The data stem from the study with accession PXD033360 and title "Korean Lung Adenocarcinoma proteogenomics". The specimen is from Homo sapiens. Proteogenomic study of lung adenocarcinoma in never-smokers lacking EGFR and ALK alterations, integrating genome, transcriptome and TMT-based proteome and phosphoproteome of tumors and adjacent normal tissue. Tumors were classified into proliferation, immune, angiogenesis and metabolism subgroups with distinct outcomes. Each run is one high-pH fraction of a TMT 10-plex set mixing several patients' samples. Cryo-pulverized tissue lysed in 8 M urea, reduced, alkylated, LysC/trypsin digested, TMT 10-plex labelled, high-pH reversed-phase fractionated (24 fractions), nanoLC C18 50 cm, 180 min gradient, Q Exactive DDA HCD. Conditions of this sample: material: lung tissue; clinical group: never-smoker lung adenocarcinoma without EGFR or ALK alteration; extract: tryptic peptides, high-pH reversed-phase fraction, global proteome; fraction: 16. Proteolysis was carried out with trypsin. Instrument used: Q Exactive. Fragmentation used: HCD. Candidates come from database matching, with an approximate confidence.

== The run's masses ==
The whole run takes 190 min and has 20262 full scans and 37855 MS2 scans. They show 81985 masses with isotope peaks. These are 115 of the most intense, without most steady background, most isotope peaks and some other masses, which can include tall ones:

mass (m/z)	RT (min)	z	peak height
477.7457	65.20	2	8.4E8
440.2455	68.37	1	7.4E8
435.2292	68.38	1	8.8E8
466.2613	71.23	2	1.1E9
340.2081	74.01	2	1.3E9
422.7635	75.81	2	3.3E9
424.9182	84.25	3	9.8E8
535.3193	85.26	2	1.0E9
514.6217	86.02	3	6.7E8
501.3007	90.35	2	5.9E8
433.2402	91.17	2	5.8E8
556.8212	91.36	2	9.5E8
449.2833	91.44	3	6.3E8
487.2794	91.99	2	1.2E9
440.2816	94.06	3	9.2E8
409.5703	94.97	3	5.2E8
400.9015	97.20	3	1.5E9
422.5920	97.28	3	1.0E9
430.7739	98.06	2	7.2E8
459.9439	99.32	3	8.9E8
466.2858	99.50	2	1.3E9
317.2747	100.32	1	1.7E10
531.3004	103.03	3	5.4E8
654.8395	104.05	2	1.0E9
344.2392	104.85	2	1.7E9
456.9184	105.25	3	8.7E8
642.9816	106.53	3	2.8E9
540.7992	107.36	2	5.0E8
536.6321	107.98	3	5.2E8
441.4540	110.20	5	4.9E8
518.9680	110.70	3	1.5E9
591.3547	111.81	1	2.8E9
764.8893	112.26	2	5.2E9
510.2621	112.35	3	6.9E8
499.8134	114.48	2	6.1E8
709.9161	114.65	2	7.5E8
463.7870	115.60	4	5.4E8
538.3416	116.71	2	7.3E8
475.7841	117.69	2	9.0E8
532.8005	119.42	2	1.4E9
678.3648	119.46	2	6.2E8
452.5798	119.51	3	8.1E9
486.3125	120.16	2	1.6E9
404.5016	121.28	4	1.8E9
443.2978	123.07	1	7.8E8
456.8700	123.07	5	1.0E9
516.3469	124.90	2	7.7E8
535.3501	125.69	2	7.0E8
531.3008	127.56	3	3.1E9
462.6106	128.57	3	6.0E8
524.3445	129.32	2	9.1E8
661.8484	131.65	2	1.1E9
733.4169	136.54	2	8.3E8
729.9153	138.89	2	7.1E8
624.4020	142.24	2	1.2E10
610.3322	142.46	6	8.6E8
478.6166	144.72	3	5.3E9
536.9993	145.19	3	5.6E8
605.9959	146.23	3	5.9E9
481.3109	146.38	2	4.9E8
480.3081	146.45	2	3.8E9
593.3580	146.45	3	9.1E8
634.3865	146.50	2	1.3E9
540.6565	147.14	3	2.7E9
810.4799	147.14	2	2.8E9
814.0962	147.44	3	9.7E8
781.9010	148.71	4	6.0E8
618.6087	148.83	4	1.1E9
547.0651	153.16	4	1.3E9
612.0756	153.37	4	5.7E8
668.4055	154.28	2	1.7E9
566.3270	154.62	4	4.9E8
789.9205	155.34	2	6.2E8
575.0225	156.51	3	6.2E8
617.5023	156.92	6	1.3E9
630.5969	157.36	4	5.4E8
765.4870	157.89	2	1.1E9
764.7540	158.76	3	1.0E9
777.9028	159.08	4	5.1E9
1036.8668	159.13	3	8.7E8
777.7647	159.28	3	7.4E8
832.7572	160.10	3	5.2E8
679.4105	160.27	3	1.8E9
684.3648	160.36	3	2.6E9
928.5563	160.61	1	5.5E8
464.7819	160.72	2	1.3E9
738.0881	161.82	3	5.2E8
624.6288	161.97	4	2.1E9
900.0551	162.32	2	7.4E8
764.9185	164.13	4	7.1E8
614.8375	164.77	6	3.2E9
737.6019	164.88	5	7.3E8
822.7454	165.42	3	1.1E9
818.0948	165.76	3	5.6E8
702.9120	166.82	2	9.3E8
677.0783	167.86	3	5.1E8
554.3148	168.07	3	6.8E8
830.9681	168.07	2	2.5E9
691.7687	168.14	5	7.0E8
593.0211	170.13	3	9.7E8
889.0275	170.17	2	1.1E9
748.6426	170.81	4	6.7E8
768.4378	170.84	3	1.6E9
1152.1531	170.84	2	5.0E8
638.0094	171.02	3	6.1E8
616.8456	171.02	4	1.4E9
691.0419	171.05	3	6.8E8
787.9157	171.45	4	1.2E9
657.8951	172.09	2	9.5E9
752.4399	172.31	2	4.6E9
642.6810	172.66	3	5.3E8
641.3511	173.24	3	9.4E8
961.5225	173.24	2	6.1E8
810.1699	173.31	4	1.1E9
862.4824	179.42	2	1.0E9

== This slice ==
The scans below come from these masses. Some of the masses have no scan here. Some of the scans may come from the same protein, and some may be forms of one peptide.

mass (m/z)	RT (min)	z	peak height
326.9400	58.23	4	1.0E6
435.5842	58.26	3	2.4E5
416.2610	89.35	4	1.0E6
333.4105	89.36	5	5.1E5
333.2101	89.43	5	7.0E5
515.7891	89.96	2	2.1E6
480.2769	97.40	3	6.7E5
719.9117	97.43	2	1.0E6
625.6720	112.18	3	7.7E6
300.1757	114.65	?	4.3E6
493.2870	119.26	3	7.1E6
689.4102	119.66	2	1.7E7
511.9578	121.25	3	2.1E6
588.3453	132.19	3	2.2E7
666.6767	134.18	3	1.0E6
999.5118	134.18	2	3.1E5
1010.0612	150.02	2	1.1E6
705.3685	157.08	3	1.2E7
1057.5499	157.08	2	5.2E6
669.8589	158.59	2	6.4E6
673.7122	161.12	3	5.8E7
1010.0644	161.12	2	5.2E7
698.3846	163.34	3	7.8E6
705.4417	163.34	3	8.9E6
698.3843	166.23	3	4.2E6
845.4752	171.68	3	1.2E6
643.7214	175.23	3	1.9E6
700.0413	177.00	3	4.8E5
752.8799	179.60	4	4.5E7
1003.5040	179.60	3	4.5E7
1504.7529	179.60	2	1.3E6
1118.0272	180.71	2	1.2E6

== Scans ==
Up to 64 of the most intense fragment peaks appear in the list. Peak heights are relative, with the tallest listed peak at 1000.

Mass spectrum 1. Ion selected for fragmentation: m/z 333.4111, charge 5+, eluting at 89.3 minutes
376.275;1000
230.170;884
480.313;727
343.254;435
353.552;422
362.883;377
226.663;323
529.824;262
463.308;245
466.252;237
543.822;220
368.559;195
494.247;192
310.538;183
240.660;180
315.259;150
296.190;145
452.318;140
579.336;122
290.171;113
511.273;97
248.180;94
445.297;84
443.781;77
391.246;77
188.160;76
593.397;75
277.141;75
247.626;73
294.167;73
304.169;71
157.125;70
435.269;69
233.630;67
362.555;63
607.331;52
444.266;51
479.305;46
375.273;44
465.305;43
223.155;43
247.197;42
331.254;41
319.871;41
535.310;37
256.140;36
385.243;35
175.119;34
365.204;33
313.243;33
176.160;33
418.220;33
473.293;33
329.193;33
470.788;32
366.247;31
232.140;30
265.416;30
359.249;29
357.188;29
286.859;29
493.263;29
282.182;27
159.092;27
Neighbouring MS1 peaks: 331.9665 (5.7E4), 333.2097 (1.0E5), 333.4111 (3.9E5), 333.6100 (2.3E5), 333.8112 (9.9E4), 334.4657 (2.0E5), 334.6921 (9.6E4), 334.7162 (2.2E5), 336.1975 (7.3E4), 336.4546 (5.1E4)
Peptide matches:
1) (tmt)-LHIHRAEISK(tmt) with an M+1 precursor	99%
Labelled peaks:
| m/z | ion |
|---|---|
| 223.155 | y2-H2O(2+) |
| 230.170 | intact tag |
| 240.660 | b2(2+) |
| 294.167 | internal HR |
| 296.190 | b5(3+) |
| 315.259 | a1 |
| 319.871 | b6(3+) |
| 343.254 | b1 |
| 357.188 | internal RAE |
| 359.249 | y1-NH3 |
| 362.883 | b7(3+) |
| 365.204 | internal HRA |
| 376.275 | y1 |
| 435.269 | b5-NH3(2+) |
| 443.781 | b5(2+) |
| 445.297 | y2-H2O |
| 452.318 | a2 |
| 463.308 | y2 |
| 470.788 | b6-NH3(2+) |
| 479.305 | b6(2+) |
| 480.313 | b2 |
| 494.247 | internal HRAE |
| 543.822 | b7(2+) |
| 593.397 | b3 |

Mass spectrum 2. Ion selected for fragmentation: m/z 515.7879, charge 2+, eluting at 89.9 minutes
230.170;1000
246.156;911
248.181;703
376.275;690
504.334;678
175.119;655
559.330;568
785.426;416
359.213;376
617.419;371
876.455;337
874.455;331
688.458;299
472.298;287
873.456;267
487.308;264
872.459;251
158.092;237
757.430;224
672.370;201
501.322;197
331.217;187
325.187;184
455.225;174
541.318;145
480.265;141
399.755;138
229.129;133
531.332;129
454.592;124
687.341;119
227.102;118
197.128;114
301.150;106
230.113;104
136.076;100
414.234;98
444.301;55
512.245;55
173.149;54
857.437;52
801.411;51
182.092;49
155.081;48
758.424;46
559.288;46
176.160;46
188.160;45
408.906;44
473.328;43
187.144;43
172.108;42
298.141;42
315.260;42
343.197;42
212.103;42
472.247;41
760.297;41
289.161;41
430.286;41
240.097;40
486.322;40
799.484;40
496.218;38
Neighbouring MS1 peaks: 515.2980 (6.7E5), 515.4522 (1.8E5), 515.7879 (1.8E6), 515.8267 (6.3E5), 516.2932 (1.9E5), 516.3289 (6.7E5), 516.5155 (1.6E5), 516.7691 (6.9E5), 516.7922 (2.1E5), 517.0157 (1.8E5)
Peptide matches:
1) (tmt)-ELSPEAR	95%
Labelled peaks:
| m/z | ion |
|---|---|
| 158.092 | y1-NH3 |
| 175.119 | y1 |
| 229.129 | y2-NH3 |
| 230.170 | intact tag |
| 246.156 | y2 |
| 298.141 | internal PEA |
| 331.217 | a1 |
| 359.213 | b1 |
| 444.301 | a2 |
| 455.225 | y4-NH3 |
| 472.247 | y4 |
| 472.298 | b2 |
| 531.332 | a3 |
| 541.318 | b3-H2O |
| 559.288 | y5 |
| 559.330 | b3 |
| 672.370 | y6 |
| 757.430 | a5 |
| 785.426 | b5 |

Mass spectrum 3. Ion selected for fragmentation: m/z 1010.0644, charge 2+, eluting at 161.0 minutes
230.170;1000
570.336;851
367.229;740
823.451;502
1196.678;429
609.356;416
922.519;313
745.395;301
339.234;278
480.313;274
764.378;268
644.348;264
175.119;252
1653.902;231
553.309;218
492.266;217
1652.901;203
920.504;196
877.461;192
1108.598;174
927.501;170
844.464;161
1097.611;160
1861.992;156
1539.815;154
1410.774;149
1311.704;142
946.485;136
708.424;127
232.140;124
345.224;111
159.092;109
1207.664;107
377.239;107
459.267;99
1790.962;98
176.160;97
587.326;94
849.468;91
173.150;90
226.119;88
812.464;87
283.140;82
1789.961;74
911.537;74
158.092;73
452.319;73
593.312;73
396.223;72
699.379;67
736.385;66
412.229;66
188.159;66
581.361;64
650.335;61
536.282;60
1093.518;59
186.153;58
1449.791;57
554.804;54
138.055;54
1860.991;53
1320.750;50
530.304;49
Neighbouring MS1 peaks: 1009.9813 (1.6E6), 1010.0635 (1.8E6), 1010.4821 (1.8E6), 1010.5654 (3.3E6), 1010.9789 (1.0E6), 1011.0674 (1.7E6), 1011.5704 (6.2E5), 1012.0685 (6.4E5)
Peptide matches:
1) (tmt)-HLEVDVWVIEPQGLR	99%
Labelled peaks:
| m/z | ion |
|---|---|
| 158.092 | y1-NH3 |
| 159.092 | imm W |
| 175.119 | y1 |
| 226.119 | internal PQ |
| 230.170 | intact tag |
| 283.140 | internal PQG |
| 339.234 | a1 |
| 345.224 | y3 |
| 367.229 | b1 |
| 396.223 | internal PQGL |
| 452.319 | a2 |
| 480.313 | b2 |
| 553.309 | y5-NH3 |
| 554.804 | b7(2+) |
| 570.336 | y5 |
| 581.361 | a3 |
| 609.356 | b3 |
| 699.379 | y6 |
| 708.424 | b4 |
| 812.464 | y7 |
| 823.451 | b5 |
| 911.537 | y8 |
| 922.519 | b6 |
| 1097.611 | y9 |
| 1108.598 | b7 |
| 1196.678 | y10 |
| 1207.664 | b8 |
| 1311.704 | y11 |
| 1320.750 | b9 |
| 1410.774 | y12 |
| 1449.791 | b10 |
| 1539.815 | y13 |
| 1652.901 | y14 |
| 1653.902 | y14 isotope |

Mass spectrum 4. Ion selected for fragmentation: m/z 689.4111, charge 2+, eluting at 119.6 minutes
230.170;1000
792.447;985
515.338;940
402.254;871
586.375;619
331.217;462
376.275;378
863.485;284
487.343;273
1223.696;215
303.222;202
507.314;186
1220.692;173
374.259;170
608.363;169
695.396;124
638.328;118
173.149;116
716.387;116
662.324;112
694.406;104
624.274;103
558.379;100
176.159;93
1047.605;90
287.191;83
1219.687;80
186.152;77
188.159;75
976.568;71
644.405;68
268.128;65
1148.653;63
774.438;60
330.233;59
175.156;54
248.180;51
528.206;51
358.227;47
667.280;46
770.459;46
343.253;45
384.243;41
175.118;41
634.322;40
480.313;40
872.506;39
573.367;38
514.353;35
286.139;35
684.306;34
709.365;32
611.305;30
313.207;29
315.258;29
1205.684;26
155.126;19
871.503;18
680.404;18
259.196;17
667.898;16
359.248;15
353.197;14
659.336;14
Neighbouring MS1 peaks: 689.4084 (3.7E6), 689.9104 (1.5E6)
Peptide matches:
1) (tmt)-TALAPSTMK(tmt)	99%
Labelled peaks:
| m/z | ion |
|---|---|
| 230.170 | intact tag |
| 268.128 | internal PST-H2O |
| 286.139 | internal PST |
| 303.222 | a1 |
| 331.217 | b1 |
| 359.248 | y1-NH3 |
| 374.259 | a2 |
| 376.275 | y1 |
| 384.243 | b2-H2O |
| 402.254 | b2 |
| 487.343 | a3 |
| 507.314 | y2 |
| 515.338 | b3 |
| 558.379 | a4 |
| 586.375 | b4 |
| 608.363 | y3 |
| 680.404 | precursor-H2O(2+) |
| 695.396 | y4 |
| 770.459 | b6 |
| 774.438 | y5-H2O |
| 792.447 | y5 |
| 863.485 | y6 |
| 871.503 | b7 |
| 976.568 | y7 |
| 1047.605 | y8 |

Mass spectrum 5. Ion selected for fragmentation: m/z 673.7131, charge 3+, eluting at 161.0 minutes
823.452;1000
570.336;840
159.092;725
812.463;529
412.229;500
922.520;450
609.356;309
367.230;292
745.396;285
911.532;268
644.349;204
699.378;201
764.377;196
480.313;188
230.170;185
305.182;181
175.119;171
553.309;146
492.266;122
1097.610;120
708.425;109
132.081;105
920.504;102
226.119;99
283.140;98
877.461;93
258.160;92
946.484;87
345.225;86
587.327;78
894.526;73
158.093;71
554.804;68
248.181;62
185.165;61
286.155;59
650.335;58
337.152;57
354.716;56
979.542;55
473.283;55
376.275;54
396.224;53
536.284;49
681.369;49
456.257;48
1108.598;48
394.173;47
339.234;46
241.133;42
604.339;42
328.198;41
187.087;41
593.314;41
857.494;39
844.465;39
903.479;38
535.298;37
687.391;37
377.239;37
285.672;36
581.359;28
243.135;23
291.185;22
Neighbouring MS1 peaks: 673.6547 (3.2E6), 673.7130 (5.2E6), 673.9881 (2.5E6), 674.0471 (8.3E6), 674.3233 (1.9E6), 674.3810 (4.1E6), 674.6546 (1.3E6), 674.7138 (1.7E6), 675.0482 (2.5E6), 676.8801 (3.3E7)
The same neutral mass as scan 3, at another charge and at about the same time. The peaks in common include that scan's b7(2+), y1, y3, y5, y6, y7, y8 and y9.
Peptide matches:
1) (tmt)-HLEVDVWVIEPQGLR	99%
Labelled peaks:
| m/z | ion |
|---|---|
| 158.093 | y1-NH3 |
| 159.092 | imm W |
| 175.119 | y1 |
| 226.119 | internal PQ |
| 230.170 | intact tag |
| 243.135 | internal LE |
| 258.160 | internal VW-CO |
| 283.140 | internal PQG |
| 285.672 | y5(2+) |
| 286.155 | internal VW |
| 305.182 | b3(2+) |
| 328.198 | y3-NH3 |
| 339.234 | a1 |
| 345.225 | y3 |
| 354.716 | b4(2+) |
| 367.230 | b1 |
| 396.224 | internal PQGL |
| 412.229 | b5(2+) |
| 456.257 | y4-NH3 |
| 473.283 | y4 |
| 480.313 | b2 |
| 553.309 | y5-NH3 |
| 554.804 | b7(2+) |
| 570.336 | y5 |
| 581.359 | a3 |
| 604.339 | b8(2+) |
| 609.356 | b3 |
| 681.369 | y6-H2O |
| 699.378 | y6 |
| 708.425 | b4 |
| 812.463 | y7 |
| 823.452 | b5 |
| 894.526 | a6 |
| 911.532 | y8 |
| 922.520 | b6 |
| 1097.610 | y9 |
| 1108.598 | b7 |

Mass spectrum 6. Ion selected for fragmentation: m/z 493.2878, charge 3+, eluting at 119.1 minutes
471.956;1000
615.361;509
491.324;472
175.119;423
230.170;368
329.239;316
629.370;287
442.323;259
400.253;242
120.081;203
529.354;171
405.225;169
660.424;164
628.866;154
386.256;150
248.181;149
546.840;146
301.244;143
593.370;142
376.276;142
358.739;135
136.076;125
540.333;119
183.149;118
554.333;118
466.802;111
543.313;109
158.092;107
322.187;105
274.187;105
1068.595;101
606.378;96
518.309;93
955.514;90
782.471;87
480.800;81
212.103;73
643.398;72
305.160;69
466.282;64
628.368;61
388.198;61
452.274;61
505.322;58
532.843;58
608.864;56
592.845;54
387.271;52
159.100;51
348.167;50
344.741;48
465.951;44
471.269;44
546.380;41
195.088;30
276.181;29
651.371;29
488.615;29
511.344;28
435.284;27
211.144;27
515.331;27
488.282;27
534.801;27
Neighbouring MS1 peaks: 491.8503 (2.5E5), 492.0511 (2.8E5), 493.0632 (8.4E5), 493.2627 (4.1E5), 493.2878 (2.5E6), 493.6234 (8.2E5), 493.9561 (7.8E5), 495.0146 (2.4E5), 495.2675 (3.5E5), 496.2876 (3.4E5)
Peptide matches:
1) (tmt)-VLSNRPIM(ox)FR	99%
Labelled peaks:
| m/z | ion |
|---|---|
| 120.081 | imm F |
| 158.092 | y1-NH3 |
| 175.119 | y1 |
| 230.170 | intact tag |
| 301.244 | a1 |
| 305.160 | y2-NH3 |
| 322.187 | y2 |
| 329.239 | b1 |
| 400.253 | b5(2+) |
| 405.225 | y3-CH4SO |
| 442.323 | b2 |
| 471.269 | internal LSNR |
| 471.956 | precursor-CH4SO(3+) |
| 505.322 | b7(2+) |
| 511.344 | b3-H2O |
| 518.309 | y4-CH4SO |
| 529.354 | b3 |
| 615.361 | y5-CH4SO |
| 643.398 | b4 |
| 782.471 | b5-NH3 |

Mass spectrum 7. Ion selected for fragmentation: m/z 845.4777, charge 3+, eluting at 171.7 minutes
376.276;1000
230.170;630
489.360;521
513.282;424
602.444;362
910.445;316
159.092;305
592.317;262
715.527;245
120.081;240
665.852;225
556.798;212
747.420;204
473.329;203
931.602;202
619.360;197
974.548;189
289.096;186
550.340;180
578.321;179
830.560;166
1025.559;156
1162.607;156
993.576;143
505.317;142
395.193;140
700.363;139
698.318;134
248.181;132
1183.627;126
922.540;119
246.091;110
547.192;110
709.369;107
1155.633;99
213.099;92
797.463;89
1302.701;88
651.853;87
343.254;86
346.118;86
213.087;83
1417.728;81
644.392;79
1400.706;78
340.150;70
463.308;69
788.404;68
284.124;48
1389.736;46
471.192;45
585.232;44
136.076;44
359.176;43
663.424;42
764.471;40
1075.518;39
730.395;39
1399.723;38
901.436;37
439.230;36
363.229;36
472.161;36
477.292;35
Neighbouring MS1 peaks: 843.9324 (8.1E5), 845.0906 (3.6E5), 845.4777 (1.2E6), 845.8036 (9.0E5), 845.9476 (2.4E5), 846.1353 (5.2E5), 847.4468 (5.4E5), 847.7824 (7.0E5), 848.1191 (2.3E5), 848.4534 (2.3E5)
Peptide matches:
1) (tmt)-IRPEGQDSAFSWTDLLLK(tmt)	90%
Labelled peaks:
| m/z | ion |
|---|---|
| 120.081 | imm F |
| 159.092 | imm W |
| 230.170 | intact tag |
| 284.124 | internal PEG |
| 343.254 | b1 |
| 363.229 | b4(2+) |
| 376.276 | y1 |
| 489.360 | y2 |
| 513.282 | b7(2+) |
| 550.340 | y7-H2O(2+) |
| 556.798 | b8(2+) |
| 592.317 | b9(2+) |
| 602.444 | y3 |
| 665.852 | b10(2+) |
| 700.363 | b11-H2O(2+) |
| 709.369 | b11(2+) |
| 715.527 | y4 |
| 830.560 | y5 |
| 901.436 | b14-H2O(2+) |
| 910.445 | b14(2+) |
| 931.602 | y6 |
| 1025.559 | b7 |
| 1155.633 | a9 |
| 1183.627 | b9 |
| 1389.736 | a11 |
| 1399.723 | b11-H2O |
| 1400.706 | b11-NH3 |
| 1417.728 | b11 |

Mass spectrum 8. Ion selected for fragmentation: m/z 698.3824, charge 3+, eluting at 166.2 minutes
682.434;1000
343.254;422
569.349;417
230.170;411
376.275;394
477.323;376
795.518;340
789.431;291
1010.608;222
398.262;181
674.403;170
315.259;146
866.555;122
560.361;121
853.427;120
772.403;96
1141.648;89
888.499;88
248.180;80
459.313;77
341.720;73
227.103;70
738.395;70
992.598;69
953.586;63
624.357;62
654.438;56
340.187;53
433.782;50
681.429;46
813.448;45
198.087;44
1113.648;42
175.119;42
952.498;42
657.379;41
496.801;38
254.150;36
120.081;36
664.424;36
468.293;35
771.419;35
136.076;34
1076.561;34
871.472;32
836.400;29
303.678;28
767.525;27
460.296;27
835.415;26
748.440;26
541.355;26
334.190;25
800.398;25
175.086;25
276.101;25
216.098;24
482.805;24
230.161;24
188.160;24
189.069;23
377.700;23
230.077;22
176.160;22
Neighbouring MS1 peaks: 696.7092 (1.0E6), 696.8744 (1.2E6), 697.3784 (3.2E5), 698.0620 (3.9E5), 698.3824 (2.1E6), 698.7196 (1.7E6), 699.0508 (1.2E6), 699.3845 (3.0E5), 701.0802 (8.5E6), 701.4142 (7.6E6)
Peptide matches:
1) (tmt)-IPELLASGMVDNM(ox)TK(tmt)	99%
Labelled peaks:
| m/z | ion |
|---|---|
| 189.069 | internal GM |
| 198.087 | internal ASG-H2O |
| 216.098 | internal ASG |
| 227.103 | internal PE |
| 230.077 | internal DN |
| 230.161 | y2-H2O(2+) |
| 230.170 | intact tag |
| 276.101 | internal SGM |
| 303.678 | y3-H2O(2+) |
| 315.259 | a1 |
| 340.187 | internal PEL |
| 343.254 | b1 |
| 376.275 | y1 |
| 459.313 | y2-H2O |
| 460.296 | y2-NH3 |
| 477.323 | y2 |
| 541.355 | a3 |
| 560.361 | y3-CH4SO |
| 569.349 | b3 |
| 624.357 | y3 |
| 654.438 | a4 |
| 664.424 | b4-H2O |
| 674.403 | y4-CH4SO |
| 682.434 | b4 |
| 738.395 | y4 |
| 767.525 | a5 |
| 789.431 | y5-CH4SO |
| 795.518 | b5 |
| 835.415 | y5-H2O |
| 836.400 | y5-NH3 |
| 853.427 | y5 |
| 866.555 | b6 |
| 888.499 | y6-CH4SO |
| 952.498 | y6 |
| 953.586 | b7 |
| 992.598 | b8-H2O |
| 1010.608 | b8 |
| 1076.561 | y8-CH4SO |
| 1113.648 | a9 |
| 1141.648 | b9 |

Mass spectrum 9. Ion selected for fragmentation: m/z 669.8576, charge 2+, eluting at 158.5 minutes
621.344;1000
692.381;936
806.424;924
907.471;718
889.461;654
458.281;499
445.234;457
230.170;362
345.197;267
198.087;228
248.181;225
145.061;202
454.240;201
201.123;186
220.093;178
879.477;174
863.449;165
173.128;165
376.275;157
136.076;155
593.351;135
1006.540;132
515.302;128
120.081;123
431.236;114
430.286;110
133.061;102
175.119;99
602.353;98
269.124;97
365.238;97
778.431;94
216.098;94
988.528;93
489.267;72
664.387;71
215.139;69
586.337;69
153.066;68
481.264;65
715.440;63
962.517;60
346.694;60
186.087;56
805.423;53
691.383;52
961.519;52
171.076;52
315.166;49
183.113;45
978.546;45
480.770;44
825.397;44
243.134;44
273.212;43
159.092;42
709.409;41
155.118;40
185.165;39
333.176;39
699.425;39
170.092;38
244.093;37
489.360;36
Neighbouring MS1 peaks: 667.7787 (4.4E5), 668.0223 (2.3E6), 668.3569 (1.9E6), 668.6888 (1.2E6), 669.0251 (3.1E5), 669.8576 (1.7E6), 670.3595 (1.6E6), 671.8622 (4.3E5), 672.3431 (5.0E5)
Peptide matches:
1) (tmt)-DLYANTVLSGG	99%
Labelled peaks:
| m/z | ion |
|---|---|
| 133.061 | y2 |
| 136.076 | imm Y |
| 145.061 | internal SG |
| 173.128 | internal TV-CO |
| 183.113 | internal TV-H2O |
| 186.087 | internal AN |
| 198.087 | internal NT-H2O |
| 201.123 | internal TV |
| 216.098 | internal NT |
| 220.093 | y3 |
| 230.170 | intact tag |
| 315.166 | y4-H2O |
| 333.176 | y4 |
| 345.197 | b1 |
| 430.286 | a2 |
| 458.281 | b2 |
| 593.351 | a3 |
| 621.344 | b3 |
| 664.387 | a4 |
| 692.381 | b4 |
| 778.431 | a5 |
| 806.424 | b5 |
| 879.477 | a6 |
| 889.461 | b6-H2O |
| 907.471 | b6 |
| 978.546 | a7 |
| 988.528 | b7-H2O |
| 1006.540 | b7 |

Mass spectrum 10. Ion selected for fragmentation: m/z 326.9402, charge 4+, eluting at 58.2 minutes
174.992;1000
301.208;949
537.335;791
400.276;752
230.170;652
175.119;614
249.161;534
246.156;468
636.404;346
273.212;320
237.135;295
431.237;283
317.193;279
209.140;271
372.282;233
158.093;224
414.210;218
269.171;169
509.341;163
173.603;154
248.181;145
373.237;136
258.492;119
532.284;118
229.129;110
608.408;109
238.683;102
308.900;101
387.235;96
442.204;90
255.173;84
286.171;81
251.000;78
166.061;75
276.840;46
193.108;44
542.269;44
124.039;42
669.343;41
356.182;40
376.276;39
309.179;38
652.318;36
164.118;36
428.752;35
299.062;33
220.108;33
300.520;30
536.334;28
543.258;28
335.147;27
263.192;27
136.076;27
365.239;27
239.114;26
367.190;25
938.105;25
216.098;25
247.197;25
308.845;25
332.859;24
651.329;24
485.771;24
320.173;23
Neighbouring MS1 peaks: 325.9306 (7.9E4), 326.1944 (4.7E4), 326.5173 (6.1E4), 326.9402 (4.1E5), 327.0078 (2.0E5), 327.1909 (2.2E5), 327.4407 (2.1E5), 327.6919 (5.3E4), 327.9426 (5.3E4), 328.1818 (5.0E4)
Peptide matches:
1) (tmt)-AVHVHTNAAR	99%
Labelled peaks:
| m/z | ion |
|---|---|
| 158.093 | y1-NH3 |
| 175.119 | y1 |
| 209.140 | internal VH-CO |
| 216.098 | internal TN |
| 229.129 | y2-NH3 |
| 230.170 | intact tag |
| 237.135 | internal VH |
| 239.114 | internal HT |
| 246.156 | y2 |
| 258.492 | b5(3+) |
| 269.171 | b3(2+) |
| 273.212 | a1 |
| 301.208 | b1 |
| 317.193 | y3 |
| 372.282 | a2 |
| 387.235 | b5(2+) |
| 400.276 | b2 |
| 414.210 | y4-NH3 |
| 428.752 | b6-H2O(2+) |
| 431.237 | y4 |
| 485.771 | b7-H2O(2+) |
| 509.341 | a3 |
| 532.284 | y5 |
| 537.335 | b3 |
| 608.408 | a4 |
| 636.404 | b4 |
| 651.329 | y6-H2O |
| 652.318 | y6-NH3 |
| 669.343 | y6 |

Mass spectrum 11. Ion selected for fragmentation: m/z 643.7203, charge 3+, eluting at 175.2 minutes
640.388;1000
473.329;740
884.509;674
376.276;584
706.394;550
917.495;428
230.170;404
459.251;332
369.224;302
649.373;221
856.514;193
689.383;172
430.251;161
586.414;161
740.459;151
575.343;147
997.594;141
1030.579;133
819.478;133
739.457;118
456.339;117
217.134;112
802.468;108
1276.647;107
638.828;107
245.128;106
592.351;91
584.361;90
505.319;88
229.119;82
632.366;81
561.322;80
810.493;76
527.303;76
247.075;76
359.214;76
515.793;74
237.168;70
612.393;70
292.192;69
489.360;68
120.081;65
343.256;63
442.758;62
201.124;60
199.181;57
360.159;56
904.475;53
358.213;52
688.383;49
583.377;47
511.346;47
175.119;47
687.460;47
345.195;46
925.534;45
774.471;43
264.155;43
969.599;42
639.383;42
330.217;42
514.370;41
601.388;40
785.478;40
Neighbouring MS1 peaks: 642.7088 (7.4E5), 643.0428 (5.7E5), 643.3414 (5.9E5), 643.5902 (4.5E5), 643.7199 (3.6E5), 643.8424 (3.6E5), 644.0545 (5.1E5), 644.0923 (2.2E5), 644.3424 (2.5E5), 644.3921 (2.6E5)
Peptide matches:
1) (tmt)-EAPLPFILLGGSEK(tmt)	99%
Labelled peaks:
| m/z | ion |
|---|---|
| 120.081 | imm F |
| 217.134 | internal PF-CO |
| 230.170 | intact tag |
| 245.128 | internal PF |
| 358.213 | internal LPF |
| 359.214 | b1 |
| 376.276 | y1 |
| 430.251 | b2 |
| 505.319 | y2 |
| 527.303 | b3 |
| 592.351 | y3 |
| 612.393 | a4 |
| 640.388 | b4 |
| 649.373 | y4 |
| 688.383 | y5-H2O |
| 706.394 | y5 |
| 819.478 | y6 |
| 856.514 | a6 |
| 884.509 | b6 |
| 969.599 | a7 |
| 997.594 | b7 |

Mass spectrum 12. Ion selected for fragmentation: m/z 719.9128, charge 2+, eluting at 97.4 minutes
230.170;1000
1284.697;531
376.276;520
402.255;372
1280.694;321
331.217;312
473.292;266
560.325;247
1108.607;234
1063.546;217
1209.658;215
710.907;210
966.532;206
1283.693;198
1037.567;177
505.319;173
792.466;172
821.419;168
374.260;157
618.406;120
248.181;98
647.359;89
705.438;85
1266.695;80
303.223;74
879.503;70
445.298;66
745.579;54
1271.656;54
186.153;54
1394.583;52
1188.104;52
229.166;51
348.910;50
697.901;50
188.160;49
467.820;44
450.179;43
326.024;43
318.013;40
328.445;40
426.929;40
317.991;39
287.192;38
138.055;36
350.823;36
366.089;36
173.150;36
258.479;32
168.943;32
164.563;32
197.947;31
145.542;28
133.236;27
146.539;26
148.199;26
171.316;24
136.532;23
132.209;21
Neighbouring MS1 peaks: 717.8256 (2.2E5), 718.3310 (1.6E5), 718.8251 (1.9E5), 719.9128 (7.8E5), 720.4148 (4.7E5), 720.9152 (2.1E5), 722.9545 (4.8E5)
Peptide matches:
1) (tmt)-TAASSSSLEK(tmt)	99%
Labelled peaks:
| m/z | ion |
|---|---|
| 230.170 | intact tag |
| 303.223 | a1 |
| 331.217 | b1 |
| 374.260 | a2 |
| 376.276 | y1 |
| 402.255 | b2 |
| 445.298 | a3 |
| 473.292 | b3 |
| 505.319 | y2 |
| 560.325 | b4 |
| 618.406 | y3 |
| 647.359 | b5 |
| 705.438 | y4 |
| 710.907 | precursor-H2O(2+) |
| 792.466 | y5 |
| 821.419 | b7 |
| 879.503 | y6 |
| 966.532 | y7 |
| 1037.567 | y8 |
| 1063.546 | b9 |
| 1108.607 | y9 |

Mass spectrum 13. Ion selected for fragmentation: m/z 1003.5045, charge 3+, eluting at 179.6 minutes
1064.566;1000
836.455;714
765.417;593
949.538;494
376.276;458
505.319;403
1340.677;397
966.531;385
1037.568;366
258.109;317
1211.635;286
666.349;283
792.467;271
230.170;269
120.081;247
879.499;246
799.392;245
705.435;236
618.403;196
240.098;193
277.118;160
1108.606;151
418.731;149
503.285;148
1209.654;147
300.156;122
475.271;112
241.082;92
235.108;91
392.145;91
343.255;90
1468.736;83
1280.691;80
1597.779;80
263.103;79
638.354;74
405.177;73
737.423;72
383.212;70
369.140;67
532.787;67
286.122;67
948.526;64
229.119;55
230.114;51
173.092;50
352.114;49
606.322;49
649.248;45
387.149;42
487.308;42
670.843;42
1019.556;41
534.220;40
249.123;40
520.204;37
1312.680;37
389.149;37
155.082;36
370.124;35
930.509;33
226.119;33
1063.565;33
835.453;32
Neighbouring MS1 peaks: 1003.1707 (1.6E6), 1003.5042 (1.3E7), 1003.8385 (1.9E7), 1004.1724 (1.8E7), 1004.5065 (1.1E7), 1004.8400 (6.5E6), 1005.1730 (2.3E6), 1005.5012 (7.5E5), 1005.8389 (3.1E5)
Compared with scan 12, the neutral mass is about 1569.68 Da heavier. Recurring here: that scan's y2, y3, y4, y5, y6, y7, y8 and y9.
Peptide matches:
1) (tmt)-LC(cam)YVALDFEQEMATAASSSSLEK(tmt)	99%
Labelled peaks:
| m/z | ion |
|---|---|
| 120.081 | imm F |
| 155.082 | internal AT-H2O |
| 173.092 | internal AT |
| 229.119 | internal LD |
| 230.114 | internal AAS |
| 230.170 | intact tag |
| 235.108 | internal DF-CO |
| 240.098 | internal EQ-H2O |
| 249.123 | internal FE-CO |
| 258.109 | internal EQ |
| 263.103 | internal DF |
| 277.118 | internal FE |
| 300.156 | internal ALD |
| 343.255 | b1 |
| 369.140 | internal EQE-H2O |
| 376.276 | y1 |
| 387.149 | internal EQE |
| 389.149 | internal QEM |
| 392.145 | internal DFE |
| 405.177 | internal FEQ |
| 487.308 | y2-H2O |
| 503.285 | b2 |
| 505.319 | y2 |
| 520.204 | internal DFEQ |
| 534.220 | internal FEQE |
| 618.403 | y3 |
| 638.354 | a3 |
| 666.349 | b3 |
| 705.435 | y4 |
| 737.423 | a4 |
| 765.417 | b4 |
| 792.467 | y5 |
| 836.455 | b5 |
| 879.499 | y6 |
| 948.526 | y7-H2O |
| 949.538 | b6 |
| 966.531 | y7 |
| 1019.556 | y8-H2O |
| 1037.568 | y8 |
| 1064.566 | b7 |
| 1108.606 | y9 |
| 1209.654 | y10 |
| 1211.635 | b8 |
| 1280.691 | y11 |
| 1312.680 | a9 |
| 1340.677 | b9 |
| 1468.736 | b10 |
| 1597.779 | b11 |

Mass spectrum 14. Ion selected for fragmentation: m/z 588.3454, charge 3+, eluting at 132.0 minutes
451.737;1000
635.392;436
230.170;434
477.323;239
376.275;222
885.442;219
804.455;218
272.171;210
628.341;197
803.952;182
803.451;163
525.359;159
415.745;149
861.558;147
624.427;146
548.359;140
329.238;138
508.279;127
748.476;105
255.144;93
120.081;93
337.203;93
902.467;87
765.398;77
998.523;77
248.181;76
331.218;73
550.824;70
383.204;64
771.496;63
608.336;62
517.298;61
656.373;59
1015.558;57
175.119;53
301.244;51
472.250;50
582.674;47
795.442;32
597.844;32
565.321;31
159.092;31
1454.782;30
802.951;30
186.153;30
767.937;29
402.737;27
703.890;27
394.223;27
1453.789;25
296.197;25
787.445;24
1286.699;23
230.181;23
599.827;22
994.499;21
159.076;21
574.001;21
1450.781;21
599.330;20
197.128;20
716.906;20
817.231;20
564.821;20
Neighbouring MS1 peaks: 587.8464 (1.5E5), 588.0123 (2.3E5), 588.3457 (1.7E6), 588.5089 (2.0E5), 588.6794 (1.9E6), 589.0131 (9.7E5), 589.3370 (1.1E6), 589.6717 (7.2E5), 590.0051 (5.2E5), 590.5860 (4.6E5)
Peptide matches:
1) (tmt)-TWRNDLISATK(tmt)	99%
Labelled peaks:
| m/z | ion |
|---|---|
| 159.076 | internal SA |
| 159.092 | imm W |
| 230.170 | intact tag |
| 331.218 | b1 |
| 337.203 | b3(2+) |
| 376.275 | y1 |
| 394.223 | b4(2+) |
| 451.737 | b5(2+) |
| 477.323 | y2 |
| 508.279 | b6(2+) |
| 517.298 | b2 |
| 548.359 | y3 |
| 564.821 | b7(2+) |
| 582.674 | precursor-NH3(3+) |
| 599.330 | b8-H2O(2+) |
| 599.827 | b8-NH3(2+) |
| 608.336 | b8(2+) |
| 635.392 | y4 |
| 656.373 | b3-NH3 |
| 716.906 | y10(2+) |
| 748.476 | y5 |
| 787.445 | b4 |
| 861.558 | y6 |
| 885.442 | b5-NH3 |
| 902.467 | b5 |
| 998.523 | b6-NH3 |
| 1015.558 | b6 |
| 1286.699 | b9 |

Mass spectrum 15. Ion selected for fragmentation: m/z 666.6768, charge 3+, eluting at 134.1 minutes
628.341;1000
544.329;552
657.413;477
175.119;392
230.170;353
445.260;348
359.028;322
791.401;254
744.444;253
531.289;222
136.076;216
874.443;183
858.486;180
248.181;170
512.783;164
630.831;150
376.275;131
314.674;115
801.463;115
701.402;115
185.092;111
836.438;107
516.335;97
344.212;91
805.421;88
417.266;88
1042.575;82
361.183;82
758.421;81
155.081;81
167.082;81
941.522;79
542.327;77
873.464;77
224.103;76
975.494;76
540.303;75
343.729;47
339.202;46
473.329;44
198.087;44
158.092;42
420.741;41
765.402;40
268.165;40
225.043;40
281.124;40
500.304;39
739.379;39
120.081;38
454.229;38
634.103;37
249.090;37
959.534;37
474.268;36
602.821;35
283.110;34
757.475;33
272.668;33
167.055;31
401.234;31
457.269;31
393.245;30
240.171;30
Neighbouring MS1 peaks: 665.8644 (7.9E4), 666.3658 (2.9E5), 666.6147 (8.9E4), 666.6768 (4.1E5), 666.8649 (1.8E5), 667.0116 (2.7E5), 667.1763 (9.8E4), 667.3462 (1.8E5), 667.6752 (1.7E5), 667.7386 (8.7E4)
Peptide matches:
1) (tmt)-NTVLSGGTTM(ox)YPGIADR	99%
Labelled peaks:
| m/z | ion |
|---|---|
| 136.076 | imm Y |
| 155.081 | internal PG |
| 158.092 | y1-NH3 |
| 175.119 | y1 |
| 230.170 | intact tag |
| 249.090 | internal TM(ox) |
| 268.165 | internal PGI |
| 314.674 | y6(2+) |
| 339.202 | internal PGIA |
| 344.212 | b1 |
| 361.183 | y3 |
| 417.266 | a2 |
| 445.260 | b2 |
| 454.229 | internal PGIAD |
| 474.268 | y4 |
| 516.335 | a3 |
| 531.289 | y5 |
| 544.329 | b3 |
| 628.341 | y6 |
| 657.413 | b4 |
| 744.444 | b5 |
| 791.401 | y7 |
| 801.463 | b6 |
| 858.486 | b7 |
| 874.443 | y8-CH4SO |
| 941.522 | b8-H2O |
| 959.534 | b8 |
| 975.494 | y9-CH4SO |
| 1042.575 | b9-H2O |

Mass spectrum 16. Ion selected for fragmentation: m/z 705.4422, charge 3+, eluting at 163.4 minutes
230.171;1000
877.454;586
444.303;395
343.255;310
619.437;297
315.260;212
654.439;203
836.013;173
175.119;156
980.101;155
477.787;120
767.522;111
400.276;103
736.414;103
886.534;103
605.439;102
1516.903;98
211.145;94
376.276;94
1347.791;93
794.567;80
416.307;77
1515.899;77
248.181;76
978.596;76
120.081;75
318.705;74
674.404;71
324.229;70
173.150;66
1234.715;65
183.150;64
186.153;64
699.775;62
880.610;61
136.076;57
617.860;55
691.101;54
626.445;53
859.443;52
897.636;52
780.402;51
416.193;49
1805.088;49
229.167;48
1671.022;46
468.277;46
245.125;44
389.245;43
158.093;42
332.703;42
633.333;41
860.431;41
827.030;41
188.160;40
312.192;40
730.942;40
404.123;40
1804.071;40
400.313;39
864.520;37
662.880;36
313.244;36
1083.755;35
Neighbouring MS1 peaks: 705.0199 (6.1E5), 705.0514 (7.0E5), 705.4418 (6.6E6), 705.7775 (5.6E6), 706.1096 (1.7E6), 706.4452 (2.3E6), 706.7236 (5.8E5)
Peptide matches:
1) (tmt)-LTPLILK(tmt)PFGNSISR	99%
Labelled peaks:
| m/z | ion |
|---|---|
| 120.081 | imm F |
| 158.093 | y1-NH3 |
| 175.119 | y1 |
| 183.150 | internal PL-CO |
| 211.145 | internal PL |
| 230.171 | intact tag |
| 245.125 | y2-NH3 |
| 312.192 | internal TPL |
| 315.260 | a1 |
| 324.229 | internal PLI |
| 343.255 | b1 |
| 416.193 | internal PFGN |
| 416.307 | a2 |
| 444.303 | b2 |
| 617.860 | y9(2+) |
| 619.437 | b7(2+) |
| 626.445 | a4 |
| 633.333 | y6 |
| 654.439 | b4 |
| 674.404 | y10(2+) |
| 730.942 | y11(2+) |
| 767.522 | b5 |
| 780.402 | y7 |
| 794.567 | internal PLILK(tmt) |
| 827.030 | b11(2+) |
| 836.013 | y13(2+) |
| 859.443 | y8-H2O |
| 860.431 | y8-NH3 |
| 877.454 | y8 |
| 880.610 | b6 |
| 886.534 | y14(2+) |
| 1234.715 | y9 |
| 1347.791 | y10 |
| 1671.022 | y13 |

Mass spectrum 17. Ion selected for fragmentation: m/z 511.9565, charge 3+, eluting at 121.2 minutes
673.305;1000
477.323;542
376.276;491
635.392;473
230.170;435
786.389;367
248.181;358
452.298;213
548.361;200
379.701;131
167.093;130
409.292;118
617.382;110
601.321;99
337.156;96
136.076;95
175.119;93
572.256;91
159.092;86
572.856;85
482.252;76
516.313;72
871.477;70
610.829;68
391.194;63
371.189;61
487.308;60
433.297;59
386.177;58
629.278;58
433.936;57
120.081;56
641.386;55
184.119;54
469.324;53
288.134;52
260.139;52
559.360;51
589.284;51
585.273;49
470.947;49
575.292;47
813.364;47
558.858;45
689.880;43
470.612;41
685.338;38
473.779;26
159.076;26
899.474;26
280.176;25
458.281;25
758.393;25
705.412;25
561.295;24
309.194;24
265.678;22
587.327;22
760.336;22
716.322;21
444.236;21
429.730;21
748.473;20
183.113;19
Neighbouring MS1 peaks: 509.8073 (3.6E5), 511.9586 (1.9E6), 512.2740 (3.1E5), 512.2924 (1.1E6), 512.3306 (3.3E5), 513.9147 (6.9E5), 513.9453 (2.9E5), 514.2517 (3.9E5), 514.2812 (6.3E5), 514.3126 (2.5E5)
Relative to scan 14, the neutral mass is about 229.17 Da lighter. Shared peaks include that scan's y1, y2, y3, y4 and y5. Shifted by that mass, divided by the ion's charge: scan 14's b2 to 288.134, b5 to 673.305, b5(2+) to 337.156, b6 to 786.389.
Peptide matches:
1) TWRNDLISATK(tmt)	99%
Labelled peaks:
| m/z | ion |
|---|---|
| 159.076 | internal SA |
| 159.092 | imm W |
| 230.170 | intact tag |
| 260.139 | a2 |
| 265.678 | y3-H2O(2+) |
| 288.134 | b2 |
| 309.194 | y4-H2O(2+) |
| 337.156 | b5(2+) |
| 376.276 | y1 |
| 386.177 | internal RND |
| 444.236 | b3 |
| 477.323 | y2 |
| 548.361 | y3 |
| 572.256 | internal WRND |
| 617.382 | y4-H2O |
| 635.392 | y4 |
| 673.305 | b5 |
| 748.473 | y5 |
| 758.393 | a6 |
| 786.389 | b6 |
| 871.477 | a7 |
| 899.474 | b7 |

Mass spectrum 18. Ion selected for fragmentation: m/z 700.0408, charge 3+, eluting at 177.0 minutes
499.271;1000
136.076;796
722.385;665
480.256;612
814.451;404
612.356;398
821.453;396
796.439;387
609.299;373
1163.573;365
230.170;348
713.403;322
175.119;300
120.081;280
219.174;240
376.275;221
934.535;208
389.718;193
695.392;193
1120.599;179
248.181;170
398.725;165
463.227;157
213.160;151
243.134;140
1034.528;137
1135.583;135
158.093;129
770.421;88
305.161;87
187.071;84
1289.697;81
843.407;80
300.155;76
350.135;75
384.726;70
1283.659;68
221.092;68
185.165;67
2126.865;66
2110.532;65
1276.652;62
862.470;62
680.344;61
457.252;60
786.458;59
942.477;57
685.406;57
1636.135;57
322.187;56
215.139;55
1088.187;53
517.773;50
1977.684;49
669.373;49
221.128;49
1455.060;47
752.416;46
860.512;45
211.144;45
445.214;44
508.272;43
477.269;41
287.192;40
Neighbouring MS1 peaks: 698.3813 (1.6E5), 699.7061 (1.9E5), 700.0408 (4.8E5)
Peptide matches:
1) (tmt)-GPDLTTYGELVLEGTFR with an M+1 precursor	99%
Labelled peaks:
| m/z | ion |
|---|---|
| 120.081 | imm F |
| 136.076 | imm Y |
| 158.093 | y1-NH3 |
| 175.119 | y1 |
| 185.165 | internal LV-CO |
| 187.071 | internal GE |
| 213.160 | internal LV |
| 215.139 | internal LT |
| 221.092 | internal YG |
| 230.170 | intact tag |
| 243.134 | internal EL |
| 287.192 | b1 |
| 300.155 | internal GEL |
| 305.161 | y2-NH3 |
| 322.187 | y2 |
| 350.135 | internal YGE |
| 463.227 | y4-NH3 |
| 480.256 | y4 |
| 499.271 | b3 |
| 609.299 | y5 |
| 612.356 | b4 |
| 685.406 | a5 |
| 695.392 | b5-H2O |
| 713.403 | b5 |
| 722.385 | y6 |
| 786.458 | a6 |
| 796.439 | b6-H2O |
| 814.451 | b6 |
| 821.453 | y7 |
| 934.535 | y8 |
| 1034.528 | b8 |
| 1120.599 | y10 |
| 1135.583 | a9 |
| 1163.573 | b9 |
| 1276.652 | b10 |
| 1283.659 | y11 |

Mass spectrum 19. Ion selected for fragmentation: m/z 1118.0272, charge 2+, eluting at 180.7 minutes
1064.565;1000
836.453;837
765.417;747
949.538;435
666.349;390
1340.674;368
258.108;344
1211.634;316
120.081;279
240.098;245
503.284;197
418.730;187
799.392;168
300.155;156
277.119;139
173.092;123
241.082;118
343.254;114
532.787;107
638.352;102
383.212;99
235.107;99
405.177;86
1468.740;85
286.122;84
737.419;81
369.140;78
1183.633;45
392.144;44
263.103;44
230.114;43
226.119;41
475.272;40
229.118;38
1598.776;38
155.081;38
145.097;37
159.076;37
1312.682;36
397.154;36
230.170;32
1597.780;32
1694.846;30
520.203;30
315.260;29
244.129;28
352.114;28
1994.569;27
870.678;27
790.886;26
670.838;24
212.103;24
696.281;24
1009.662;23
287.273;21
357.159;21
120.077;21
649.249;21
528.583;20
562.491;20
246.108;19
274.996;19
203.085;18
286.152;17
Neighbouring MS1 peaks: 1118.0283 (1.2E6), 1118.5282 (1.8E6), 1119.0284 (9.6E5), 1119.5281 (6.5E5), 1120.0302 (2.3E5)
Relative to scan 13, this peptide measures about 773.45 Da lighter. Recurring here: that scan's b4, b5, b6, b7, b8, b9, b10 and b11.
Peptide matches:
1) (tmt)-LC(cam)YVALDFEQEMATAASS	99%
Labelled peaks:
| m/z | ion |
|---|---|
| 120.081 | imm F |
| 145.097 | internal AT-CO |
| 155.081 | internal AT-H2O |
| 159.076 | internal AS |
| 173.092 | internal AT |
| 203.085 | internal MA |
| 212.103 | internal AAS-H2O |
| 226.119 | internal ATA-H2O |
| 229.118 | internal LD |
| 230.114 | internal AAS |
| 230.170 | intact tag |
| 235.107 | internal DF-CO |
| 240.098 | internal EQ-H2O |
| 244.129 | internal ATA |
| 246.108 | y3-H2O |
| 258.108 | internal EQ |
| 263.103 | internal DF |
| 277.119 | internal FE |
| 300.155 | internal ALD |
| 315.260 | a1 |
| 343.254 | b1 |
| 392.144 | internal DFE |
| 405.177 | internal FEQ |
| 503.284 | b2 |
| 520.203 | internal DFEQ |
| 638.352 | a3 |
| 666.349 | b3 |
| 737.419 | a4 |
| 765.417 | b4 |
| 836.453 | b5 |
| 949.538 | b6 |
| 1064.565 | b7 |
| 1183.633 | a8 |
| 1211.634 | b8 |
| 1312.682 | a9 |
| 1340.674 | b9 |
| 1468.740 | b10 |
| 1597.780 | b11 |
| 1598.776 | b11 isotope |

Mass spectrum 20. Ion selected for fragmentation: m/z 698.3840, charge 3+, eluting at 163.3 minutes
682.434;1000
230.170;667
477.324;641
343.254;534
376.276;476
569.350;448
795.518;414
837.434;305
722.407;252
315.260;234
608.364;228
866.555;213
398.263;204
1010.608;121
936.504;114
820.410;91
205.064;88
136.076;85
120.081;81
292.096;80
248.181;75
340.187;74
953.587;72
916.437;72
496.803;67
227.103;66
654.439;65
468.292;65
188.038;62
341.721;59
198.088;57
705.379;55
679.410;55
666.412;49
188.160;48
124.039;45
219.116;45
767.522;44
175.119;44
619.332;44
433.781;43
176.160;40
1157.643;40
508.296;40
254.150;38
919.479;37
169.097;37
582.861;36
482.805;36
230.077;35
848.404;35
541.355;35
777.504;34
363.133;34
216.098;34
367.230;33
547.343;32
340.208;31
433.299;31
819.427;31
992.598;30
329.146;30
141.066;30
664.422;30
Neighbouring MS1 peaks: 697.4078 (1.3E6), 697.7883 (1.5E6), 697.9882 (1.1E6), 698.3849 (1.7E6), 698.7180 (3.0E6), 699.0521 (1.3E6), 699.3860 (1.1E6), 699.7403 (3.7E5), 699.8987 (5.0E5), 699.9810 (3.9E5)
The same precursor as scan 8, but 3 min earlier. A modification may sit on another residue here, which would move the fragments between the two sites. The peaks in common include that scan's b3, b4, b5, b6, b7, b8, y1 and y2.
Peptide matches:
1) (tmt)-IPELLASGM(ox)VDNMTK(tmt)	99%
Labelled peaks:
| m/z | ion |
|---|---|
| 198.088 | internal ASG-H2O |
| 205.064 | internal GM(ox) |
| 216.098 | internal ASG |
| 227.103 | internal PE |
| 230.077 | internal DN |
| 230.170 | intact tag |
| 292.096 | internal SGM(ox) |
| 315.260 | a1 |
| 329.146 | internal VDN |
| 340.187 | internal PEL |
| 343.254 | b1 |
| 363.133 | internal ASGM(ox) |
| 376.276 | y1 |
| 477.324 | y2 |
| 541.355 | a3 |
| 569.350 | b3 |
| 608.364 | y3 |
| 654.439 | a4 |
| 664.422 | b4-H2O |
| 682.434 | b4 |
| 705.379 | y4-NH3 |
| 722.407 | y4 |
| 767.522 | a5 |
| 777.504 | b5-H2O |
| 795.518 | b5 |
| 819.427 | y5-H2O |
| 820.410 | y5-NH3 |
| 837.434 | y5 |
| 866.555 | b6 |
| 919.479 | y6-NH3 |
| 936.504 | y6 |
| 953.587 | b7 |
| 992.598 | b8-H2O |
| 1010.608 | b8 |
| 1157.643 | b9 |

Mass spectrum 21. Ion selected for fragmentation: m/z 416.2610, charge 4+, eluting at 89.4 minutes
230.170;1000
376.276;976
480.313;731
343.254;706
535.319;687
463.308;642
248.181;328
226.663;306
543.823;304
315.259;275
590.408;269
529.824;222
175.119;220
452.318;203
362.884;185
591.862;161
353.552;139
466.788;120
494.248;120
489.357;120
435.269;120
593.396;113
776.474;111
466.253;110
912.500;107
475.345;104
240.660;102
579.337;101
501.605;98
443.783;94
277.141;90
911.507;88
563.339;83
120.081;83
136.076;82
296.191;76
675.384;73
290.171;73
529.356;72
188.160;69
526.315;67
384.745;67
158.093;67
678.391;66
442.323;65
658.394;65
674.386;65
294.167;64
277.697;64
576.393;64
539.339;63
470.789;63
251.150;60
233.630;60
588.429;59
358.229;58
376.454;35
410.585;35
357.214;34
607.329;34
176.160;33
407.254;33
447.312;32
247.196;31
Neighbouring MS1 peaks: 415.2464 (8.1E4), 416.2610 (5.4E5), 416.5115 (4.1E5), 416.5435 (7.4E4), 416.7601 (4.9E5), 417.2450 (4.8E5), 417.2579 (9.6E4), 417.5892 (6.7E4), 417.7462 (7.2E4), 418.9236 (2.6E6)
Peptide matches:
1) (tmt)-LHIHRAEISK(tmt)	99%
Labelled peaks:
| m/z | ion |
|---|---|
| 230.170 | intact tag |
| 240.660 | b2(2+) |
| 251.150 | internal HI |
| 294.167 | internal HR |
| 296.191 | b5(3+) |
| 315.259 | a1 |
| 343.254 | b1 |
| 357.214 | y7(3+) |
| 362.884 | b7(3+) |
| 376.276 | y1 |
| 407.254 | internal IHR |
| 435.269 | b5-NH3(2+) |
| 443.783 | b5(2+) |
| 452.318 | a2 |
| 463.308 | y2 |
| 466.788 | y6(2+) |
| 470.789 | b6-NH3(2+) |
| 480.313 | b2 |
| 494.248 | internal HRAE |
| 526.315 | y7-H2O(2+) |
| 535.319 | y7(2+) |
| 543.823 | b7(2+) |
| 576.393 | y3 |
| 591.862 | y8(2+) |
| 593.396 | b3 |
| 776.474 | y5 |

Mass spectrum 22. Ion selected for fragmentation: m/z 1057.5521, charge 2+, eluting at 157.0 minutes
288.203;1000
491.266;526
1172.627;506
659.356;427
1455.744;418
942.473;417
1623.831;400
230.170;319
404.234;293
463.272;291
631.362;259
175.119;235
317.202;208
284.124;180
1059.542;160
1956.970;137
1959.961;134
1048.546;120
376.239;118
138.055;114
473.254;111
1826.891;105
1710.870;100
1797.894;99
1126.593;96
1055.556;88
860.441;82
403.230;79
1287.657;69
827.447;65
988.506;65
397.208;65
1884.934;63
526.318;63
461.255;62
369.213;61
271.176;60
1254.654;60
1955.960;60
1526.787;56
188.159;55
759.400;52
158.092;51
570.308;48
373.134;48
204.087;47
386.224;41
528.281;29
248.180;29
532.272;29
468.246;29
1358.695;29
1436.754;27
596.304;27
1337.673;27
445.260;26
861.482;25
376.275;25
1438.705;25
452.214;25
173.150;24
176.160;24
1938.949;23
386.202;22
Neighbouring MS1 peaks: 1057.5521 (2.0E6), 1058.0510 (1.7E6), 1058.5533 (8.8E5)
Peptide matches:
1) (tmt)-SSSPAPADIAQTVQEDLR	99%
Labelled peaks:
| m/z | ion |
|---|---|
| 158.092 | y1-NH3 |
| 175.119 | y1 |
| 230.170 | intact tag |
| 271.176 | y2-NH3 |
| 284.124 | internal PAD |
| 288.203 | y2 |
| 317.202 | b1 |
| 373.134 | internal QED |
| 376.239 | a2 |
| 386.202 | y3-NH3 |
| 386.224 | b2-H2O |
| 397.208 | internal PADI |
| 403.230 | y3 |
| 404.234 | b2 |
| 452.214 | internal PAPAD |
| 463.272 | a3 |
| 468.246 | internal PADIA |
| 473.254 | b3-H2O |
| 491.266 | b3 |
| 532.272 | y4 |
| 570.308 | b4-H2O |
| 596.304 | internal PADIAQ |
| 631.362 | a5 |
| 659.356 | b5 |
| 759.400 | y6 |
| 827.447 | b7 |
| 860.441 | y7 |
| 942.473 | b8 |
| 988.506 | y8 |
| 1048.546 | precursor-H2O(2+) |
| 1055.556 | b9 |
| 1059.542 | y9 |
| 1126.593 | b10 |
| 1172.627 | y10 |
| 1254.654 | b11 |
| 1287.657 | y11 |
| 1358.695 | y12 |
| 1436.754 | b13-H2O |
| 1438.705 | y13-NH3 |
| 1455.744 | y13 |
| 1526.787 | y14 |
| 1623.831 | y15 |
| 1710.870 | y16 |
| 1797.894 | y17 |
| 1826.891 | b16 |

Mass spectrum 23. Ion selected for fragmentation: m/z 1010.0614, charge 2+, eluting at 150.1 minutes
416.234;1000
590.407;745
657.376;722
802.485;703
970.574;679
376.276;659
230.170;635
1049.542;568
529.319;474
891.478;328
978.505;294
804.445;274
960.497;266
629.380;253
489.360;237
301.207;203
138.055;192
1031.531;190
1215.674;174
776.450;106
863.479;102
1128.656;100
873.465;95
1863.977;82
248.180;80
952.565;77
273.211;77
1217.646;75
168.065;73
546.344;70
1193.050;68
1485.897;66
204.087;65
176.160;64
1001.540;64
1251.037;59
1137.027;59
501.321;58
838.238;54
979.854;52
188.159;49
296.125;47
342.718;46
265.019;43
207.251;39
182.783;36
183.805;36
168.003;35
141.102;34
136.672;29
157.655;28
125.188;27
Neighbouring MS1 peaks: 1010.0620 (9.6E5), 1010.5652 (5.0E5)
Peptide matches:
1) (tmt)-ADLQFSSAPAPDTLK(tmt)	99%
Labelled peaks:
| m/z | ion |
|---|---|
| 230.170 | intact tag |
| 273.211 | a1 |
| 301.207 | b1 |
| 376.276 | y1 |
| 416.234 | b2 |
| 489.360 | y2 |
| 501.321 | a3 |
| 529.319 | b3 |
| 590.407 | y3 |
| 629.380 | a4 |
| 657.376 | b4 |
| 776.450 | a5 |
| 802.485 | y5 |
| 804.445 | b5 |
| 863.479 | a6 |
| 873.465 | b6-H2O |
| 891.478 | b6 |
| 952.565 | y7-H2O |
| 960.497 | b7-H2O |
| 970.574 | y7 |
| 978.505 | b7 |
| 1001.540 | precursor-NH3(2+) |
| 1031.531 | b8-H2O |
| 1049.542 | b8 |
| 1128.656 | y9 |
| 1215.674 | y10 |
| 1217.646 | b10 |

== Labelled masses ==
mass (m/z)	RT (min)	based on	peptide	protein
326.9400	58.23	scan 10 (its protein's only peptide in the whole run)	(tmt)-AVHVHTNAAR	PPM1F (rests on one peptide)
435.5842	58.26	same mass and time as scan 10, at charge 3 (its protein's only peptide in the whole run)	(tmt)-AVHVHTNAAR	PPM1F (rests on one peptide)
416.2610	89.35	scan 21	(tmt)-LHIHRAEISK(tmt)	OCIAD2
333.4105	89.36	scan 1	(tmt)-LHIHRAEISK(tmt) with an M+1 precursor	OCIAD2
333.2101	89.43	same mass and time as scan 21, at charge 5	(tmt)-LHIHRAEISK(tmt)	OCIAD2
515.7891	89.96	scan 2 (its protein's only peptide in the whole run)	(tmt)-ELSPEAR	CCDC167 (rests on one peptide)
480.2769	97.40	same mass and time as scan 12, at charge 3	(tmt)-TAASSSSLEK(tmt)	ACTB (or a close relative)
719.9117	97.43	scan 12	(tmt)-TAASSSSLEK(tmt)	ACTB (or a close relative)
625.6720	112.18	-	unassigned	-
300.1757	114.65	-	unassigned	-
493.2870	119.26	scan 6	(tmt)-VLSNRPIM(ox)FR	G3BP1
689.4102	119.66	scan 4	(tmt)-TALAPSTMK(tmt)	ACTB (or a close relative)
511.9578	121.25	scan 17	TWRNDLISATK(tmt)	ITIH2
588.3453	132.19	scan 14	(tmt)-TWRNDLISATK(tmt)	ITIH2
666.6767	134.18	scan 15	(tmt)-NTVLSGGTTM(ox)YPGIADR	ACTB (or a close relative)
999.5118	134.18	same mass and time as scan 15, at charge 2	(tmt)-NTVLSGGTTM(ox)YPGIADR	ACTB (or a close relative)
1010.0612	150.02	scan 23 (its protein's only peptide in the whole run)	(tmt)-ADLQFSSAPAPDTLK(tmt)	COL4A4 (rests on one peptide)
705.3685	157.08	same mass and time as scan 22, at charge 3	(tmt)-SSSPAPADIAQTVQEDLR	G3BP1
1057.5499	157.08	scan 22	(tmt)-SSSPAPADIAQTVQEDLR	G3BP1
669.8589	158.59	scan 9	(tmt)-DLYANTVLSGG	ACTB (or a close relative)
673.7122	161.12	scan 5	(tmt)-HLEVDVWVIEPQGLR	ITIH2
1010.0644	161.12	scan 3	(tmt)-HLEVDVWVIEPQGLR	ITIH2
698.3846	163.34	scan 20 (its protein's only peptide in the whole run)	(tmt)-IPELLASGM(ox)VDNMTK(tmt)	SERPINB1 (rests on one peptide)
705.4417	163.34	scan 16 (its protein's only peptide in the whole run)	(tmt)-LTPLILK(tmt)PFGNSISR	LBR (rests on one peptide)
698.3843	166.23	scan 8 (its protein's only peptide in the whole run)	(tmt)-IPELLASGMVDNM(ox)TK(tmt)	SERPINB1 (rests on one peptide)
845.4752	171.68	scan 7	(tmt)-IRPEGQDSAFSWTDLLLK(tmt)	MARS1
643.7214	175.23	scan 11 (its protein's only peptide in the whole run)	(tmt)-EAPLPFILLGGSEK(tmt)	RAPGEF2 (rests on one peptide)
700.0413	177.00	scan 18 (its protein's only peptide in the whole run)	(tmt)-GPDLTTYGELVLEGTFR with an M+1 precursor	PLEKHG3 (rests on one peptide)
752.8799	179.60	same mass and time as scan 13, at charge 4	(tmt)-LC(cam)YVALDFEQEMATAASSSSLEK(tmt)	ACTB (or a close relative)
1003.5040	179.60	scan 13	(tmt)-LC(cam)YVALDFEQEMATAASSSSLEK(tmt)	ACTB (or a close relative)
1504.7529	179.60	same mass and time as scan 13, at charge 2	(tmt)-LC(cam)YVALDFEQEMATAASSSSLEK(tmt)	ACTB (or a close relative)
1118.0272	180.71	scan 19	(tmt)-LC(cam)YVALDFEQEMATAASS	ACTB (or a close relative)

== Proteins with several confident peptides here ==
- Scans 3, 5, 14 and 17: 2 peptides of Inter-alpha-trypsin inhibitor heavy chain H2 (ITIH2, P19823). These scans cover residues 208-222 and 357-367 of its 946 residues.
- Scans 4, 9, 12, 13, 15 and 19: 6 peptides of Actin, cytoplasmic 1 (ACTB, P60709). These scans cover residues 216-238, 292-312 and 318-326 of its 375 residues. Each could also come from a close relative.
- Scans 6 and 22: 2 peptides of Ras GTPase-activating protein-binding protein 1 (G3BP1, Q13283). These scans cover residues 230-247 and 394-403 of its 466 residues.